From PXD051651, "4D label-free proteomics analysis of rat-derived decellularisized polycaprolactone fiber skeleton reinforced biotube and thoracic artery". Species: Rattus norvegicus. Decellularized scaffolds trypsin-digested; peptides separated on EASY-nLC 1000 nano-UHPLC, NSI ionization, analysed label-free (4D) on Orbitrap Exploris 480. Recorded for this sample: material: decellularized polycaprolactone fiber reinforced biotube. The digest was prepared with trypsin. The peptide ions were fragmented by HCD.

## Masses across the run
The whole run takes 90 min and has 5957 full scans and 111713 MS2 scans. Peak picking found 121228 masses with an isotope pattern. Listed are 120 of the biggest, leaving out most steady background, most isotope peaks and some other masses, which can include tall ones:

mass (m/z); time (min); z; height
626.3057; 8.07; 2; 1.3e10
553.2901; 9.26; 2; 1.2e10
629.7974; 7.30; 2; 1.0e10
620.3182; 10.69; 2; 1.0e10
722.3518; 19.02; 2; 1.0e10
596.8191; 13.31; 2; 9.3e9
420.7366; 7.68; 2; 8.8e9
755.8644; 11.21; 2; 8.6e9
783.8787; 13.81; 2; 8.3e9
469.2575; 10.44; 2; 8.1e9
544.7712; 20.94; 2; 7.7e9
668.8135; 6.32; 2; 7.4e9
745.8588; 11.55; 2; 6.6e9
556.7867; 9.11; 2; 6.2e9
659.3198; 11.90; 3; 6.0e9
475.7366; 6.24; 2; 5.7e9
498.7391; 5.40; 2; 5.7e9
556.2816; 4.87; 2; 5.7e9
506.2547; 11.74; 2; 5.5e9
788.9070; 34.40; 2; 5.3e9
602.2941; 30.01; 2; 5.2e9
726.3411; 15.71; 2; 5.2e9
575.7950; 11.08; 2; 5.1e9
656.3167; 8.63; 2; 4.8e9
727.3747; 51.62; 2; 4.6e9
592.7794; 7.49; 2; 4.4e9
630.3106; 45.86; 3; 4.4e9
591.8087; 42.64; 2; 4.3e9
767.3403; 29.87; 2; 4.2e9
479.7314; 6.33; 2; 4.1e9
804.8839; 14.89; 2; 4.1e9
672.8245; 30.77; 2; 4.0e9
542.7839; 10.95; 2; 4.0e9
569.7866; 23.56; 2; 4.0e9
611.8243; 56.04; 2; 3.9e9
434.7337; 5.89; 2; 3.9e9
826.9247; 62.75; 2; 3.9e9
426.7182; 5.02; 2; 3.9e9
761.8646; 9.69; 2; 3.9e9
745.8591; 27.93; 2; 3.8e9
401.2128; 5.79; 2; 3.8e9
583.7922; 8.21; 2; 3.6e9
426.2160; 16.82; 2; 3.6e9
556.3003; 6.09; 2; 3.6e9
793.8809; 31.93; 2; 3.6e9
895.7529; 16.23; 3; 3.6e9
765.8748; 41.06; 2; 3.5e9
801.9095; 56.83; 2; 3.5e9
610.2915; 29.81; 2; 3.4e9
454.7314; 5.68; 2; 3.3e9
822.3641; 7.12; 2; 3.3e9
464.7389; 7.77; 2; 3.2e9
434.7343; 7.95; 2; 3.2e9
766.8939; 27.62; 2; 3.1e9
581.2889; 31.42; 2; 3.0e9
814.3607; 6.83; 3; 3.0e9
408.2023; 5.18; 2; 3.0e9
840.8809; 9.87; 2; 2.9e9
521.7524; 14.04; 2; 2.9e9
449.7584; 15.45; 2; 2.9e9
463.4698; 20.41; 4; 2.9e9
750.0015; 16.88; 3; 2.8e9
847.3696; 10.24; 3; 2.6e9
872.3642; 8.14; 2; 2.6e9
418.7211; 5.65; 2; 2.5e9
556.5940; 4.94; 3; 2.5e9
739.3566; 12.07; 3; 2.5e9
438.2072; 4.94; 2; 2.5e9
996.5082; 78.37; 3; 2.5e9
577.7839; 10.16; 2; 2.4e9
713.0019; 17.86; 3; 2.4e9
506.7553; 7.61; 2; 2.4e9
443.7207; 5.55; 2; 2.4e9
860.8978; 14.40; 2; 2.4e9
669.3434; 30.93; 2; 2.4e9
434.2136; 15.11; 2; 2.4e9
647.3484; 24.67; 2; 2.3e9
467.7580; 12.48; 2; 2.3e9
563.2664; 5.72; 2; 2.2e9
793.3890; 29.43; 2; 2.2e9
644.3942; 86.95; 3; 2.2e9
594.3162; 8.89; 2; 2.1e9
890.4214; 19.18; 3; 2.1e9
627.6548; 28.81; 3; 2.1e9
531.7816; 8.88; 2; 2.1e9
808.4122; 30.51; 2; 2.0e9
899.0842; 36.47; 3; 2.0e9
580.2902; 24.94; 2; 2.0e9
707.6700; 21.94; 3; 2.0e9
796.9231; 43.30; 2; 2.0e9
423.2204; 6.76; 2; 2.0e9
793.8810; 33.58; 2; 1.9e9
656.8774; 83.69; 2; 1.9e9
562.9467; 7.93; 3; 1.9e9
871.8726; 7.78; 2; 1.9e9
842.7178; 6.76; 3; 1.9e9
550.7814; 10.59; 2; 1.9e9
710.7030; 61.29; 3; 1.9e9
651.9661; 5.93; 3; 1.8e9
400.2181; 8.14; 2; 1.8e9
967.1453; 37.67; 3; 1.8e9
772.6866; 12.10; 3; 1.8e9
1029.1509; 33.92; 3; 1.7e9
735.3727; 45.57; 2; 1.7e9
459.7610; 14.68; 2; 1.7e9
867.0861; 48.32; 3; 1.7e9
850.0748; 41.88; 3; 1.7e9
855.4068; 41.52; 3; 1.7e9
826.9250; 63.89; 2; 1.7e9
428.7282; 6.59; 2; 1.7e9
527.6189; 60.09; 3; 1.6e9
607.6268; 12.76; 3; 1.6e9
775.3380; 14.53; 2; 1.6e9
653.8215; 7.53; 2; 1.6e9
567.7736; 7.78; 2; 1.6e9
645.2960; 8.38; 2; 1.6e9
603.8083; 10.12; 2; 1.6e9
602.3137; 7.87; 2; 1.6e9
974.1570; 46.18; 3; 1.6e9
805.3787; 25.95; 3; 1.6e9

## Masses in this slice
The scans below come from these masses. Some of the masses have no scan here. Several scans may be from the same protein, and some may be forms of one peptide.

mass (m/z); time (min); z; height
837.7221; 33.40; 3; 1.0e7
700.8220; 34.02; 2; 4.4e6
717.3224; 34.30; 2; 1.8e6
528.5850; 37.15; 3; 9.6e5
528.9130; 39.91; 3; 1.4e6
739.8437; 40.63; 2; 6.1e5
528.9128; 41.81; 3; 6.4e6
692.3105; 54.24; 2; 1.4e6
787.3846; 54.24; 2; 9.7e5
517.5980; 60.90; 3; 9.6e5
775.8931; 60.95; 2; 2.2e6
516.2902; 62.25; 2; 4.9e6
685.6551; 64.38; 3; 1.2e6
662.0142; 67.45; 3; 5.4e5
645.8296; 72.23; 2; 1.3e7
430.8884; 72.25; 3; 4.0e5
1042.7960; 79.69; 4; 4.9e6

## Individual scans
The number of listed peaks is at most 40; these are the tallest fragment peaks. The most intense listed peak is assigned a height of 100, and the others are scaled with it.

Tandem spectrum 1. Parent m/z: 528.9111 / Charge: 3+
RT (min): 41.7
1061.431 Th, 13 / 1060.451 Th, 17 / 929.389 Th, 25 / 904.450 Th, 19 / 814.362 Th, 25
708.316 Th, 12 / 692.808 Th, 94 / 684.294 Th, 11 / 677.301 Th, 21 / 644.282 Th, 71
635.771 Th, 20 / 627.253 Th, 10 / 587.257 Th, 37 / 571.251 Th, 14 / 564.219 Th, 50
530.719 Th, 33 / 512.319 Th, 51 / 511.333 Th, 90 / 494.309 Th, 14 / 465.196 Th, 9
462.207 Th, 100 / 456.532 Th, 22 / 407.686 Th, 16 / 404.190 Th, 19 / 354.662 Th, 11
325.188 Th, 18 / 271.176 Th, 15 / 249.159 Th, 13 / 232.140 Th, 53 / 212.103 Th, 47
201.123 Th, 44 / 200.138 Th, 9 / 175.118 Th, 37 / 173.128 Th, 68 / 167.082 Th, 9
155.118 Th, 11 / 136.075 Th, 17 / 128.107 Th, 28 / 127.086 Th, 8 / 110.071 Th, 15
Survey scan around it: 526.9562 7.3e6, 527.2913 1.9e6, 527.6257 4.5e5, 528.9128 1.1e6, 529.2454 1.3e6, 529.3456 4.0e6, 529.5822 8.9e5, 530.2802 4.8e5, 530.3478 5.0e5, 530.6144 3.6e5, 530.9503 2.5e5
Ion assignments: 175.12: y1; 232.14: y2; 404.19: y4; 564.22: y5; 677.30: y6; 814.36: y7; 407.69: y7++; 929.39: y8; 465.20: y8++; 530.72: y9++; 587.26: y10++; 644.28: y11++; 692.81: y12++; 462.21: y12+++; 201.12: b2; 635.77: y11-NH3++; 684.29: y12-NH3++; 173.13: a2; 212.10: int PN; 325.19: int PNL; 571.25: int PNLMD; 708.32: int PNLMDH; 110.07: imm(H)
Top candidate: VTPNLMDHLC[Carbamidomethyl]GN[Deamidated]GR
Confidence: secure
From: Extracellular matrix protein 1 (Ecm1, Q62894)

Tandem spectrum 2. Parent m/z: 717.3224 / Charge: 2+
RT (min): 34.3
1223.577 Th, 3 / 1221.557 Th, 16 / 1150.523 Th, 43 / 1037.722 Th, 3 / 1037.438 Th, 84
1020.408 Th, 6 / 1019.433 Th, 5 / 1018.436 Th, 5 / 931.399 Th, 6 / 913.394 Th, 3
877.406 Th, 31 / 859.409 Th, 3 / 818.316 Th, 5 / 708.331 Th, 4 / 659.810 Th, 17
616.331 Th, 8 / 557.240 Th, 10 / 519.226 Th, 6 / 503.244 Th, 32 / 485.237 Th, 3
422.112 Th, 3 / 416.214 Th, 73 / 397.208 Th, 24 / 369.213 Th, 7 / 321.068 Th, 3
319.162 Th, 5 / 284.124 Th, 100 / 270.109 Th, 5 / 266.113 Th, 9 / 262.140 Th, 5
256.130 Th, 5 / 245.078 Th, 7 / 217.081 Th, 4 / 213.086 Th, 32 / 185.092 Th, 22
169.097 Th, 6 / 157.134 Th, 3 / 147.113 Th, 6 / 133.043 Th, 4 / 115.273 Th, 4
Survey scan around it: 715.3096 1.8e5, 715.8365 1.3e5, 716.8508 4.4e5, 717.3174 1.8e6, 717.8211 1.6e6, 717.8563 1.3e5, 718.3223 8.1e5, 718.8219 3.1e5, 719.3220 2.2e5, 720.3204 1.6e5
Ion assignments: 147.11: y1; 262.14: y2; 319.16: y3; 416.21: y4; 503.24: y5; 616.33: y6; 877.41: y8; 1037.44: y9; 519.23: y9++; 1150.52: y10; 1221.56: y11; 659.81: y12++; 213.09: b2; 284.12: b3; 397.21: b4; 557.24: b5; 818.32: b7; 931.40: b8; 1018.44: b9; 485.24: y5-H2O; 1019.43: y9-H2O; 1020.41: y9-NH3; 266.11: b3-H2O; 913.39: b8-H2O; 185.09: a2; 256.13: a3; 369.21: a4; 169.10: int PA; 270.11: int PGD; 321.07: int C[Carbamidomethyl]C[Carbamidomethyl]; 133.04: imm(C(cam))
Top candidate: DPALC[Carbamidomethyl]C[Carbamidomethyl]TLSPGDK
Confidence: secure
From: Extracellular matrix protein 1 (Ecm1, Q62894)

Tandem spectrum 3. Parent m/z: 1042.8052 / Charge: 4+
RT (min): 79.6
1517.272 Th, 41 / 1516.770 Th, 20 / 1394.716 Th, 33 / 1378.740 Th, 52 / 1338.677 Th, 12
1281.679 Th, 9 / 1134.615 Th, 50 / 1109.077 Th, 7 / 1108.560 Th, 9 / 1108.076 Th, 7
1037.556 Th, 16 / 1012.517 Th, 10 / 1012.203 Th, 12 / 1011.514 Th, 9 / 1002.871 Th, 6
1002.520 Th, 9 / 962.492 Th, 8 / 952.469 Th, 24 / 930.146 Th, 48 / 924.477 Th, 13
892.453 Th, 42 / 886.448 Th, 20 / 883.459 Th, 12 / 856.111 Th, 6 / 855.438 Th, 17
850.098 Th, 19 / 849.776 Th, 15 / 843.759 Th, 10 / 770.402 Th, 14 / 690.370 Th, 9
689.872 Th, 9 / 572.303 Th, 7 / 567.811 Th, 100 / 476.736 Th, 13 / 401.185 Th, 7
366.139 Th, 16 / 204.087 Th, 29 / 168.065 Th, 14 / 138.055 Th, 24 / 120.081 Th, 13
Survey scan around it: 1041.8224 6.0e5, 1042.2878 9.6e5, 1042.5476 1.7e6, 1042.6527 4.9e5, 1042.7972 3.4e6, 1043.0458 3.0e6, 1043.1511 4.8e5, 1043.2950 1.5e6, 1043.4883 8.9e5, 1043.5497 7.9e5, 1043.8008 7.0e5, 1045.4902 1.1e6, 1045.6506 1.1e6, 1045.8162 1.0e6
Ion assignments: 572.30: y5; 770.40: y7; 1037.56: y10; 1134.62: y11; 567.81: y11++; 1281.68: y12; 1378.74: y13; 689.87: y13++; 1108.08: b19++; 892.45: b24+++; 1394.72: b25++; 930.15: b25+++; 962.49: b26+++; 1516.77: b27++; 1011.51: b27+++; 924.48: y18-NH3++; 120.08: imm(F); 690.37: y13++ iso1; 1517.27: b27++ iso1
Top candidate: EAPRPDYLLRPC[Carbamidomethyl]PIHQTGISSGTQLPFPPGLPTPDNVK at M+2
Confidence: uncertain
From: Extracellular matrix protein 1 (Ecm1, Q62894), if the peptide is right

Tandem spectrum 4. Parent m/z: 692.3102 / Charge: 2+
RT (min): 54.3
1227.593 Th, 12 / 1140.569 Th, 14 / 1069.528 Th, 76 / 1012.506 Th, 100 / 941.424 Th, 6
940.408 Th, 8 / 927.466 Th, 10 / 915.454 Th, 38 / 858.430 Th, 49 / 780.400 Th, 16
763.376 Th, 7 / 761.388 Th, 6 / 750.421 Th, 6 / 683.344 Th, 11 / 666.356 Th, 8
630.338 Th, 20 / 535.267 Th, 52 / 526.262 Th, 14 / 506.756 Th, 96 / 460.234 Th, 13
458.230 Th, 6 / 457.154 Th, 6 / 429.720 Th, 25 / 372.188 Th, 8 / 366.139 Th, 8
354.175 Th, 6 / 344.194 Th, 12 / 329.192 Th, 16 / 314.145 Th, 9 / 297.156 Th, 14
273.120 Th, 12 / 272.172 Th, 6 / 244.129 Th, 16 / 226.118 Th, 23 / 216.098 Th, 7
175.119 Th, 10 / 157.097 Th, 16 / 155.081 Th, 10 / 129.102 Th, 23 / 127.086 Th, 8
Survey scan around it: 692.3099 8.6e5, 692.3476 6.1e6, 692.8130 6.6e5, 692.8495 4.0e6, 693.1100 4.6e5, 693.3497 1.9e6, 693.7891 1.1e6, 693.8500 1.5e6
Ion assignments: 175.12: y1; 666.36: y5; 780.40: y6; 927.47: y7; 457.15: b4; 763.38: y6-NH3; 155.08: a2
Top candidate: [Gln->pyro-Glu]-QANC[Carbamidomethyl]FNTNYLR
Confidence: probable
From: Extracellular matrix protein 1 (Ecm1, Q62894)
Another precursor seems to contribute: GVSAGPGPMGLMGPR [z=2] - 157.10: b2; 244.13: b3; 272.17: y2; 329.19: y3; 372.19: b5; 460.23: y4; 526.26: b7; 630.34: y6; 858.43: y8; 915.45: y9; 1012.51: y10; 1069.53: y11; 1140.57: y12; 1227.59: y13

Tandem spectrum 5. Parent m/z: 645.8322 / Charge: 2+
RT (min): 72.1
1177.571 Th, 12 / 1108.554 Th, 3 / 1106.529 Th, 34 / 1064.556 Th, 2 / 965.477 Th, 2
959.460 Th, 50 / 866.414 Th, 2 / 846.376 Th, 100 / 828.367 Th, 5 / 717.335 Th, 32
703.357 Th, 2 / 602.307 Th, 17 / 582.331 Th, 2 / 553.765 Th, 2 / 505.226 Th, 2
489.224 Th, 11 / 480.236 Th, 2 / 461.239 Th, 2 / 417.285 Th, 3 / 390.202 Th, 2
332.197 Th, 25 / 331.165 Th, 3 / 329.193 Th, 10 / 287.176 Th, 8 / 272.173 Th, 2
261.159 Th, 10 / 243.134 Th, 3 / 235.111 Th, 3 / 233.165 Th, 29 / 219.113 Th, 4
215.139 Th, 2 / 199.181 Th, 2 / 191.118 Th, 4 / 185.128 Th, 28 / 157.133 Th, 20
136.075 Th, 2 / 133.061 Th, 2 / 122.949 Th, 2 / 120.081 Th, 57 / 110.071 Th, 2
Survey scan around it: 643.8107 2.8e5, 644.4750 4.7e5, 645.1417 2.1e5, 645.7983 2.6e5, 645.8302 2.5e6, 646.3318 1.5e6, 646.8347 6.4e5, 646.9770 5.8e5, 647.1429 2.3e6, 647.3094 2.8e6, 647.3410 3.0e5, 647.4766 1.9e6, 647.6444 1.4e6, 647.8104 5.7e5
Ion assignments: 272.17: y2; 329.19: y3; 489.22: y4; 602.31: y5; 717.34: y6; 846.38: y7; 959.46: y8; 480.24: y8++; 1106.53: y9; 553.77: y9++; 1177.57: y10; 185.13: b2; 332.20: b3; 828.37: y7-H2O; 157.13: a2; 191.12: int AF-CO; 215.14: int IE-CO; 219.11: int AF; 233.17: int FI-CO; 243.13: int IE; 261.16: int FI; 390.20: int FIE; 461.24: int AFIE; 505.23: int FIED; 120.08: imm(F)
Top candidate: LAFIEDLC[Carbamidomethyl]GPR
Confidence: secure
From: Extracellular matrix protein 1 (Ecm1, Q62894)

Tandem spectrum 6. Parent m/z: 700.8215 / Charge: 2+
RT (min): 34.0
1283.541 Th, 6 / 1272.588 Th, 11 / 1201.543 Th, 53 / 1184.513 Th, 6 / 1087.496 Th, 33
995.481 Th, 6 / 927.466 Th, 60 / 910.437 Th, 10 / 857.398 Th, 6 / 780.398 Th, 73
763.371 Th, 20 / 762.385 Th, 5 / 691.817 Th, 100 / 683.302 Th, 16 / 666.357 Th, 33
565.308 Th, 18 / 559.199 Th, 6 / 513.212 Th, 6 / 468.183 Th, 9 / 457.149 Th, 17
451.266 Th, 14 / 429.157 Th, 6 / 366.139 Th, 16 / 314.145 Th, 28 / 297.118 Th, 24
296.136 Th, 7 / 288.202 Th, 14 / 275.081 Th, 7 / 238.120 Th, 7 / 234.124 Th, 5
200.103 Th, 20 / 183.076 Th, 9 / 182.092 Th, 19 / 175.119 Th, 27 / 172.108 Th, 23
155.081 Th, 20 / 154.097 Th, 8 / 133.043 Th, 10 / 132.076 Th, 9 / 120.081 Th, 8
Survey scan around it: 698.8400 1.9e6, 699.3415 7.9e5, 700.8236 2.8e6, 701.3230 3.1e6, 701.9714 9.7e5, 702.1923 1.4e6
Compared with scan 4, this peptide measures about 17.02 Da heavier. The peaks in common include that scan's y1, y5, y6 and y7.
Ion assignments: 175.12: y1; 288.20: y2; 451.27: y3; 565.31: y4; 666.36: y5; 780.40: y6; 927.47: y7; 1087.50: y8; 1201.54: y9; 1272.59: y10; 200.10: b2; 314.15: b3; 762.39: y6-H2O; 763.37: y6-NH3; 910.44: y7-NH3; 1184.51: y9-NH3; 182.09: b2-H2O; 183.08: b2-NH3; 296.14: b3-H2O; 297.12: b3-NH3; 457.15: b4-NH3; 172.11: a2; 691.82: precursor-H2O++; 275.08: int NC[Carbamidomethyl]; 120.08: imm(F); 133.04: imm(C(cam))
Top candidate: QANC[Carbamidomethyl]FNTNYLR
Confidence: secure
From: Extracellular matrix protein 1 (Ecm1, Q62894)

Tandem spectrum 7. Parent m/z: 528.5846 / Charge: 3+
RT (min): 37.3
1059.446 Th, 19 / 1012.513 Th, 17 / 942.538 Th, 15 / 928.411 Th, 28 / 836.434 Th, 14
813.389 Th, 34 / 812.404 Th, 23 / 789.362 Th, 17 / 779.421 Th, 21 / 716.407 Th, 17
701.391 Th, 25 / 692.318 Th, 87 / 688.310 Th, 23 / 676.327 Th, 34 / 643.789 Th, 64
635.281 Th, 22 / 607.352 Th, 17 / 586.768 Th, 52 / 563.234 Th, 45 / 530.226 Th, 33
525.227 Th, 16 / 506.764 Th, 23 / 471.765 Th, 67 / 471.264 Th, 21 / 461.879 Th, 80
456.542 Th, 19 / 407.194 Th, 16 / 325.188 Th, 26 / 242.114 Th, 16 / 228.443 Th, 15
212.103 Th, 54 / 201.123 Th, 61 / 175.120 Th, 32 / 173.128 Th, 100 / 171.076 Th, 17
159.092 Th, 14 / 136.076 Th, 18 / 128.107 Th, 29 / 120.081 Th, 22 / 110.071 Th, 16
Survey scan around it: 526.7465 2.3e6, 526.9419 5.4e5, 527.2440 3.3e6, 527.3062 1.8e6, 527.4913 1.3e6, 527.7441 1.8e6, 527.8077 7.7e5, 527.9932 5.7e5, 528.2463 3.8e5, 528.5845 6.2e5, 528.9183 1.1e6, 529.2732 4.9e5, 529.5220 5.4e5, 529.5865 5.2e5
Compared with scan 1, the neutral mass is about 0.98 Da lighter. Shared peaks include scan 1's b2 and y1. Shifted by that mass, divided by the ion's charge: scan 1's y5 to 563.23, y6 to 676.33, y7 to 813.39, y7++ to 407.19, y8 to 928.41.
Ion assignments: 175.12: y1; 563.23: y5; 676.33: y6; 813.39: y7; 407.19: y7++; 928.41: y8; 1059.45: y9; 530.23: y9++; 586.77: y10++; 643.79: y11++; 692.32: y12++; 461.88: y12+++; 201.12: b2; 635.28: y11-NH3++; 173.13: a2; 212.10: int PN; 325.19: int PNL; 110.07: imm(H)
Top candidate: VTPNLMDHLC[Carbamidomethyl]GNGR
Confidence: secure
From: Extracellular matrix protein 1 (Ecm1, Q62894)
Another precursor seems to contribute: MRPSTDTLTVTVENSHGLR [z=4] - 688.31: b6; 789.36: b7; 812.40: y7; 1012.51: y9

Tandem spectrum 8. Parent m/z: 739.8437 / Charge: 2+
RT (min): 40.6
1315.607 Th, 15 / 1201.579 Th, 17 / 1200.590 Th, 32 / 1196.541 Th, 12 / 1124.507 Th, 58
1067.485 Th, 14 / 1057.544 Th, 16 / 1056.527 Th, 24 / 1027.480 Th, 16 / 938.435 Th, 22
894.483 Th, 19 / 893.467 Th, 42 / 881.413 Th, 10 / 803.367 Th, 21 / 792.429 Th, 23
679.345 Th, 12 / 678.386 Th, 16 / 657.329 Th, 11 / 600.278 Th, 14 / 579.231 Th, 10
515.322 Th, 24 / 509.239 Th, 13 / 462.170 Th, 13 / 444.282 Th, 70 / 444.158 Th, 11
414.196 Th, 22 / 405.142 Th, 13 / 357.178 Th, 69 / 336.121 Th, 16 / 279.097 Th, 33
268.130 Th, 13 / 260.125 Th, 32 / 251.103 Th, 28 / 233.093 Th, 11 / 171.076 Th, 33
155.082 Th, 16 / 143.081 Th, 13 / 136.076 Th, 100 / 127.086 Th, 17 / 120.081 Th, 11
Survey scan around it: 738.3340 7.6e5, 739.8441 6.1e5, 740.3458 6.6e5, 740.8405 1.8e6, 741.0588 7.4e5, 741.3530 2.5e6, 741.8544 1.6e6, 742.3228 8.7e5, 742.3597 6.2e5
Ion assignments: 444.28: y4; 515.32: y5; 678.39: y6; 792.43: y7; 893.47: y8; 1056.53: y9; 1200.59: y11; 1315.61: y12; 279.10: b2; 336.12: b3; 405.14: b4-H2O; 251.10: a2; 136.08: imm(Y)
Top candidate: YDGSYTNYAPSLK
Confidence: secure
From: Ig-like domain-containing protein (A0ABK0LH71)

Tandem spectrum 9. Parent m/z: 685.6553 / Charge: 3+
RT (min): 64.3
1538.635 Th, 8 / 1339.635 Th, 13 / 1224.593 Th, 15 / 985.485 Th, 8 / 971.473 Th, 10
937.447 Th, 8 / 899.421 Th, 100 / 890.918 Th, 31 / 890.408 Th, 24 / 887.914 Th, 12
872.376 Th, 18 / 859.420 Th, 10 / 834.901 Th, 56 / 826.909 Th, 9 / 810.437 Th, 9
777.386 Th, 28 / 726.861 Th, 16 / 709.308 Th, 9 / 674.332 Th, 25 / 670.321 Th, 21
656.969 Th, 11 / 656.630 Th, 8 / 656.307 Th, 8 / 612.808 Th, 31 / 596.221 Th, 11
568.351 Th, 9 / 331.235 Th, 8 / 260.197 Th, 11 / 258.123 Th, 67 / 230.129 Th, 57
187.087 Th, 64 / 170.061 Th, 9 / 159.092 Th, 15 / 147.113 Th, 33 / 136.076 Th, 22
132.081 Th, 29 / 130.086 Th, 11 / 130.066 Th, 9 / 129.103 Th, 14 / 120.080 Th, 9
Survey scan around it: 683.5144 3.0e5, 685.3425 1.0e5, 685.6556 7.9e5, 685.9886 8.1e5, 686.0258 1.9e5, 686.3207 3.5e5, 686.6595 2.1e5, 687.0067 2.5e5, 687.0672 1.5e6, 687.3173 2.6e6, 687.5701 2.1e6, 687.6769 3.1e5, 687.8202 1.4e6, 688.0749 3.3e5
Ion assignments: 147.11: y1; 260.20: y2; 331.24: y3; 612.81: y10++; 1339.64: y11; 670.32: y11++; 726.86: y12++; 777.39: y13++; 834.90: y14++; 899.42: y15++; 258.12: b2; 129.10: y1-H2O; 130.09: y1-NH3; 890.41: y15-H2O++; 230.13: a2; 136.08: imm(Y); 159.09: imm(W); 890.92: y15-H2O++ iso1
Top candidate: AWEDTLDGYC[Carbamidomethyl]DRELAIK
Confidence: secure
From: Extracellular matrix protein 1 (Ecm1, Q62894)

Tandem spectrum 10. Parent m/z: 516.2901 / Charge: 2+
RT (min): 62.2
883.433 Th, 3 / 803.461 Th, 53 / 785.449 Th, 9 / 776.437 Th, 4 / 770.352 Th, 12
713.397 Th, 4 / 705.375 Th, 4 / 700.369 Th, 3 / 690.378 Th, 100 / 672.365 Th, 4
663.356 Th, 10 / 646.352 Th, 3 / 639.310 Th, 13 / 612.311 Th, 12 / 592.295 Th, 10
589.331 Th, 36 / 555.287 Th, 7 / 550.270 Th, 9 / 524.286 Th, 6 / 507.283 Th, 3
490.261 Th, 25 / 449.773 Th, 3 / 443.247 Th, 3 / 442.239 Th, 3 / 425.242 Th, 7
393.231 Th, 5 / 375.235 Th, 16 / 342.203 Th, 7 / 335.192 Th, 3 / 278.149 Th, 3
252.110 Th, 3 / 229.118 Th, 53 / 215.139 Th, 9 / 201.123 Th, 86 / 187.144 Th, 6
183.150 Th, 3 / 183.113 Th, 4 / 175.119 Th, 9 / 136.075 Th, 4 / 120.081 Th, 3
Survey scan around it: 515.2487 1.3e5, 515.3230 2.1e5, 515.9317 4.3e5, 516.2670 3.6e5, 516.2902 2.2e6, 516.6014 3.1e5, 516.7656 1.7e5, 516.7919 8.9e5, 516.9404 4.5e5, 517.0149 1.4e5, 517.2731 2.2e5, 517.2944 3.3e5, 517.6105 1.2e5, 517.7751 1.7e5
Ion assignments: 175.12: y1; 375.24: y3; 490.26: y4; 589.33: y5; 690.38: y6; 803.46: y7; 229.12: b2; 342.20: b3; 443.25: b4; 672.37: y6-H2O; 785.45: y7-H2O; 393.23: y7-H2O++; 449.77: y8-H2O++; 425.24: b4-H2O; 201.12: a2; 507.28: precursor-H2O++; 187.14: int LT-CO; 215.14: int LT
Top candidate: DLLTVDLSR
Confidence: secure
From: Extracellular matrix protein 1 (Ecm1, Q62894)

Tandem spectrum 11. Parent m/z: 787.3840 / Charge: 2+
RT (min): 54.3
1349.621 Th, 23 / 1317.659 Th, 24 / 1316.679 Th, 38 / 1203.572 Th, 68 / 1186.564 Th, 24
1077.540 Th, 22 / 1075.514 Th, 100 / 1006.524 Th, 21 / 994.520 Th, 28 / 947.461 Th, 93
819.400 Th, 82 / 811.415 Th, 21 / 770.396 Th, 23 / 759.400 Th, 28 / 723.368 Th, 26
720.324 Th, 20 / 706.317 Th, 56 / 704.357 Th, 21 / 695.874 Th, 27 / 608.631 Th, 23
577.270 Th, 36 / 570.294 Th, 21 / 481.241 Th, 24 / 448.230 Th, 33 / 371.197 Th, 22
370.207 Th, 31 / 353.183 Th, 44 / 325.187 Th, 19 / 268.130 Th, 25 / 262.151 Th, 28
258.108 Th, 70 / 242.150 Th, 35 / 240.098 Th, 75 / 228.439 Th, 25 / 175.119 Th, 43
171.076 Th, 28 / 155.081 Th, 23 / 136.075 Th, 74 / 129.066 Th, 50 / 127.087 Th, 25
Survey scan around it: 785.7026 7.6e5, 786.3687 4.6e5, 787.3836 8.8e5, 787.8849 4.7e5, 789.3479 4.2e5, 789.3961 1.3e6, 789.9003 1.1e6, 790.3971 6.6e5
Ion assignments: 175.12: y1; 262.15: y2; 448.23: y3; 577.27: y4; 706.32: y5; 819.40: y6; 947.46: y7; 1075.51: y8; 1203.57: y9; 1316.68: y10; 258.11: b2; 371.20: b3; 1186.56: y9-NH3; 240.10: b2-H2O; 353.18: b3-H2O; 481.24: b4-H2O; 242.15: int QL; 370.21: int QLQ
Top candidate: EQLQQQIEEWSR
Confidence: secure
From: MIA SH3 domain ER export factor 3 (Mia3, A0ABK0LMS4)

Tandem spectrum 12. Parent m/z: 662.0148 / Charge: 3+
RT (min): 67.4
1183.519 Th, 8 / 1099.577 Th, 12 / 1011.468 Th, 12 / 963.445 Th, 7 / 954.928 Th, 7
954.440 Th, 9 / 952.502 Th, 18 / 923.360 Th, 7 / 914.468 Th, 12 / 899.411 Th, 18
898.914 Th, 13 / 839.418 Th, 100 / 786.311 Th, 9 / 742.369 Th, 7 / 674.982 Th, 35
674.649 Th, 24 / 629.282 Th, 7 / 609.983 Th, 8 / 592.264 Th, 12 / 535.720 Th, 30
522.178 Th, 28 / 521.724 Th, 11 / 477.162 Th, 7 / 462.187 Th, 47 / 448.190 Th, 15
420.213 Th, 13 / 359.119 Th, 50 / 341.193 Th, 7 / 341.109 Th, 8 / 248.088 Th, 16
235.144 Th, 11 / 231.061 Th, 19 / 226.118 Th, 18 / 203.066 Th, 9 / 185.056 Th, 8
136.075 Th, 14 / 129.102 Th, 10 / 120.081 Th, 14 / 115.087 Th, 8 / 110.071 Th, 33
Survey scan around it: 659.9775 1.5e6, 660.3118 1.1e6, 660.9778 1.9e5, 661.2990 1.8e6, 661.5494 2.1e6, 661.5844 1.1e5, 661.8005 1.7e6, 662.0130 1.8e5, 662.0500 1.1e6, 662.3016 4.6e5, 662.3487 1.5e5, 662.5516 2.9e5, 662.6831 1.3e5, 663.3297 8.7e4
Ion assignments: 914.47: y15++; 609.98: y15+++; 129.10: a2; 110.07: imm(H); 136.08: imm(Y)
Top candidate: GVPPLYHVQDVEAQIYR
Confidence: uncertain
From: Metaxin (Mtx3, A0ABK0LPS2), if the peptide is right
Another precursor seems to contribute: DDQYVPQC[Carbamidomethyl]DDLGHFIPLQC[Carbamidomethyl]HGK [z=4] - 231.06: b2; 341.19: y3; 359.12: b3; 629.28: y5; 742.37: y6; 839.42: y7; 952.50: y8; 1099.58: y9

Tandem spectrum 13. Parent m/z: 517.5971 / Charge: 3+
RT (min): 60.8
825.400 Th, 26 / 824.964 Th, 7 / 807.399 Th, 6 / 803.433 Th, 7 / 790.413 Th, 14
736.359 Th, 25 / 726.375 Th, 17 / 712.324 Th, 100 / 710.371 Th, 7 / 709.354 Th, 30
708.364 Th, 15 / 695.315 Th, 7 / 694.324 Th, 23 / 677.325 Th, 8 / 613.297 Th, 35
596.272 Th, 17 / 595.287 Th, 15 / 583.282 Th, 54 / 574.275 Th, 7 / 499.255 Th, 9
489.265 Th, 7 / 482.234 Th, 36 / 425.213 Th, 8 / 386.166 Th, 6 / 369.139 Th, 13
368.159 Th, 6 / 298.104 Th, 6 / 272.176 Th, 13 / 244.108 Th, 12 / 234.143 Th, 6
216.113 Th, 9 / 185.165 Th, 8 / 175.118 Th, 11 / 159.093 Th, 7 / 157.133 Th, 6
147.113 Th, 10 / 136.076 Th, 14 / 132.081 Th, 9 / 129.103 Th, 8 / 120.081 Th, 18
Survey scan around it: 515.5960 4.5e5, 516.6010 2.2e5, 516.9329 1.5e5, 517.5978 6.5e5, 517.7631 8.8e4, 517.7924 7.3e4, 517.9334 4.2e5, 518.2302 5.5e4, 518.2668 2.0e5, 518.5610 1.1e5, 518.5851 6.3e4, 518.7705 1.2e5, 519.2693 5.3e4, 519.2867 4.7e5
Ion assignments: 175.12: y1; 425.21: y3; 482.23: y4; 583.28: y5; 712.32: y6; 386.17: b4; 499.26: b5; 613.30: b6; 726.38: b7; 807.40: y7-H2O; 298.10: b3-NH3; 368.16: b4-H2O; 369.14: b4-NH3; 595.29: b6-H2O; 708.36: b7-H2O; 709.35: b7-NH3; 136.08: imm(Y)
Top candidate: QGEALNLLETGYSR
Confidence: secure
From: Extracellular matrix protein 1 (Ecm1, Q62894)

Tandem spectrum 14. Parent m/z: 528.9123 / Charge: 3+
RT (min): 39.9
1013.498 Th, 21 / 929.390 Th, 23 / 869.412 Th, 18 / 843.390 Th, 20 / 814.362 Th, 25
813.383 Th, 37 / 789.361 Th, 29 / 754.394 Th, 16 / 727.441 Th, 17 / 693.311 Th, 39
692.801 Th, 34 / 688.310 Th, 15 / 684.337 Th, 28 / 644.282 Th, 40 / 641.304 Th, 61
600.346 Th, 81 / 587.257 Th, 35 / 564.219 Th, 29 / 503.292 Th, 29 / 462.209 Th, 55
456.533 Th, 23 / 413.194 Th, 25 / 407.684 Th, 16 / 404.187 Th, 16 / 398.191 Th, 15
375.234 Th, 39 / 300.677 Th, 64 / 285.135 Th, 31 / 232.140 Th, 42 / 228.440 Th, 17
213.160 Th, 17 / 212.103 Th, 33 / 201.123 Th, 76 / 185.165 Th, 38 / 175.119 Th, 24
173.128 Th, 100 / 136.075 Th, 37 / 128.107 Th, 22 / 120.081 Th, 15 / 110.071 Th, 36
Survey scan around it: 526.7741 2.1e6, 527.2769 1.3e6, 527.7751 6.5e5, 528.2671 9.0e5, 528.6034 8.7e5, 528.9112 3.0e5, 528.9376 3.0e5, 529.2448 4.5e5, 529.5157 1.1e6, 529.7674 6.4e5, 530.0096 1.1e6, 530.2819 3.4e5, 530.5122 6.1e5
Same precursor as scan 1, but 2 min earlier. The peaks in common include scan 1's y5, y7, y7++, y8, y10++, y11++, y12++ and y12+++.
Ion assignments: 175.12: y1; 232.14: y2; 404.19: y4; 564.22: y5; 814.36: y7; 407.68: y7++; 929.39: y8; 587.26: y10++; 644.28: y11++; 692.80: y12++; 462.21: y12+++; 201.12: b2; 173.13: a2; 110.07: imm(H)
Top candidate: VTPNLMDHLC[Carbamidomethyl]GN[Deamidated]GR
Confidence: secure
From: Extracellular matrix protein 1 (Ecm1, Q62894)

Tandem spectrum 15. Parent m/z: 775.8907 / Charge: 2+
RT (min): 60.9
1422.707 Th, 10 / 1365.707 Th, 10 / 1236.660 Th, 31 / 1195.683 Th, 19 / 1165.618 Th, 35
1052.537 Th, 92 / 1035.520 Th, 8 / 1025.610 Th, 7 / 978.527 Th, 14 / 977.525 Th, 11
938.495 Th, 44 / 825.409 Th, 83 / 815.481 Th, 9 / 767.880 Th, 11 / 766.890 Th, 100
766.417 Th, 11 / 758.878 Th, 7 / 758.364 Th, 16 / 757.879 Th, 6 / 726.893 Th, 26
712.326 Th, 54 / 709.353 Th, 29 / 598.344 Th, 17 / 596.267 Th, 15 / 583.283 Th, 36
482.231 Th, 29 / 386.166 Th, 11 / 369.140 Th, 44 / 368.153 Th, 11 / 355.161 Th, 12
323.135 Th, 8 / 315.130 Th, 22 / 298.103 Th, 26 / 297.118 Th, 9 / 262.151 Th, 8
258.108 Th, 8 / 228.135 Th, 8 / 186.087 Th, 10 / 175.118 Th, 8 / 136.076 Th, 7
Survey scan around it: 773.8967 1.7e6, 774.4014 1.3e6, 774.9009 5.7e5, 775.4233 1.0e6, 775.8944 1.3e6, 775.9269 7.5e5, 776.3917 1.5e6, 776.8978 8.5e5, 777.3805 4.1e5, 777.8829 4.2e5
Same neutral mass as scan 13, at another charge and at about the same time. The peaks in common include that scan's b4, y1, y4, y5 and y6.
Ion assignments: 175.12: y1; 262.15: y2; 482.23: y4; 583.28: y5; 712.33: y6; 825.41: y7; 938.50: y8; 1052.54: y9; 1165.62: y10; 1236.66: y11; 1365.71: y12; 186.09: b2; 315.13: b3; 386.17: b4; 1035.52: y9-NH3; 297.12: b3-H2O; 298.10: b3-NH3; 368.15: b4-H2O; 369.14: b4-NH3; 596.27: b6-NH3; 709.35: b7-NH3; 766.89: precursor-H2O++; 228.14: int LN; 258.11: int GEA; 136.08: imm(Y)
Top candidate: QGEALNLLETGYSR
Confidence: secure
From: Extracellular matrix protein 1 (Ecm1, Q62894)

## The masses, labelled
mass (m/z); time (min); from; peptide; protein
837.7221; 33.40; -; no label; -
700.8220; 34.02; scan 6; QANC[Carbamidomethyl]FNTNYLR; Ecm1
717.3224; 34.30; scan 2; DPALC[Carbamidomethyl]C[Carbamidomethyl]TLSPGDK; Ecm1
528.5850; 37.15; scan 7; VTPNLMDHLC[Carbamidomethyl]GNGR; Ecm1
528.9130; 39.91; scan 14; VTPNLMDHLC[Carbamidomethyl]GN[Deamidated]GR; Ecm1
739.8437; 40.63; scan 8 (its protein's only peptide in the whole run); YDGSYTNYAPSLK; Ig-like domain-containing protein (A0ABK0LH71) (rests on one peptide)
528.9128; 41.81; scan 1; VTPNLMDHLC[Carbamidomethyl]GN[Deamidated]GR; Ecm1
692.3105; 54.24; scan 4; [Gln->pyro-Glu]-QANC[Carbamidomethyl]FNTNYLR; Ecm1
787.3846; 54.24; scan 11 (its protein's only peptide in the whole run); EQLQQQIEEWSR; Mia3 (rests on one peptide)
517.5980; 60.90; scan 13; QGEALNLLETGYSR; Ecm1
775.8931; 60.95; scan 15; QGEALNLLETGYSR; Ecm1
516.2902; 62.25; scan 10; DLLTVDLSR; Ecm1
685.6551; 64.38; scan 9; AWEDTLDGYC[Carbamidomethyl]DRELAIK; Ecm1
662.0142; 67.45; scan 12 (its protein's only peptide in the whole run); GVPPLYHVQDVEAQIYR (uncertain); Mtx3, if the peptide is right (rests on one peptide)
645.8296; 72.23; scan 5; LAFIEDLC[Carbamidomethyl]GPR; Ecm1
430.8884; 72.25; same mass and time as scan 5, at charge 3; LAFIEDLC[Carbamidomethyl]GPR; Ecm1
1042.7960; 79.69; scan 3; EAPRPDYLLRPC[Carbamidomethyl]PIHQTGISSGTQLPFPPGLPTPDNVK at M+2 (uncertain); Ecm1, if the peptide is right

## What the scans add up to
- Scans 1, 2, 4, 5, 6, 7, 9, 10, 13, 14 and 15: 7 peptides of Extracellular matrix protein 1 (Ecm1, Q62894). These scans cover residues 228-241, 383-399, 430-452, 488-498 and 504-527 of its 562 residues. Scan 3 may belong here too.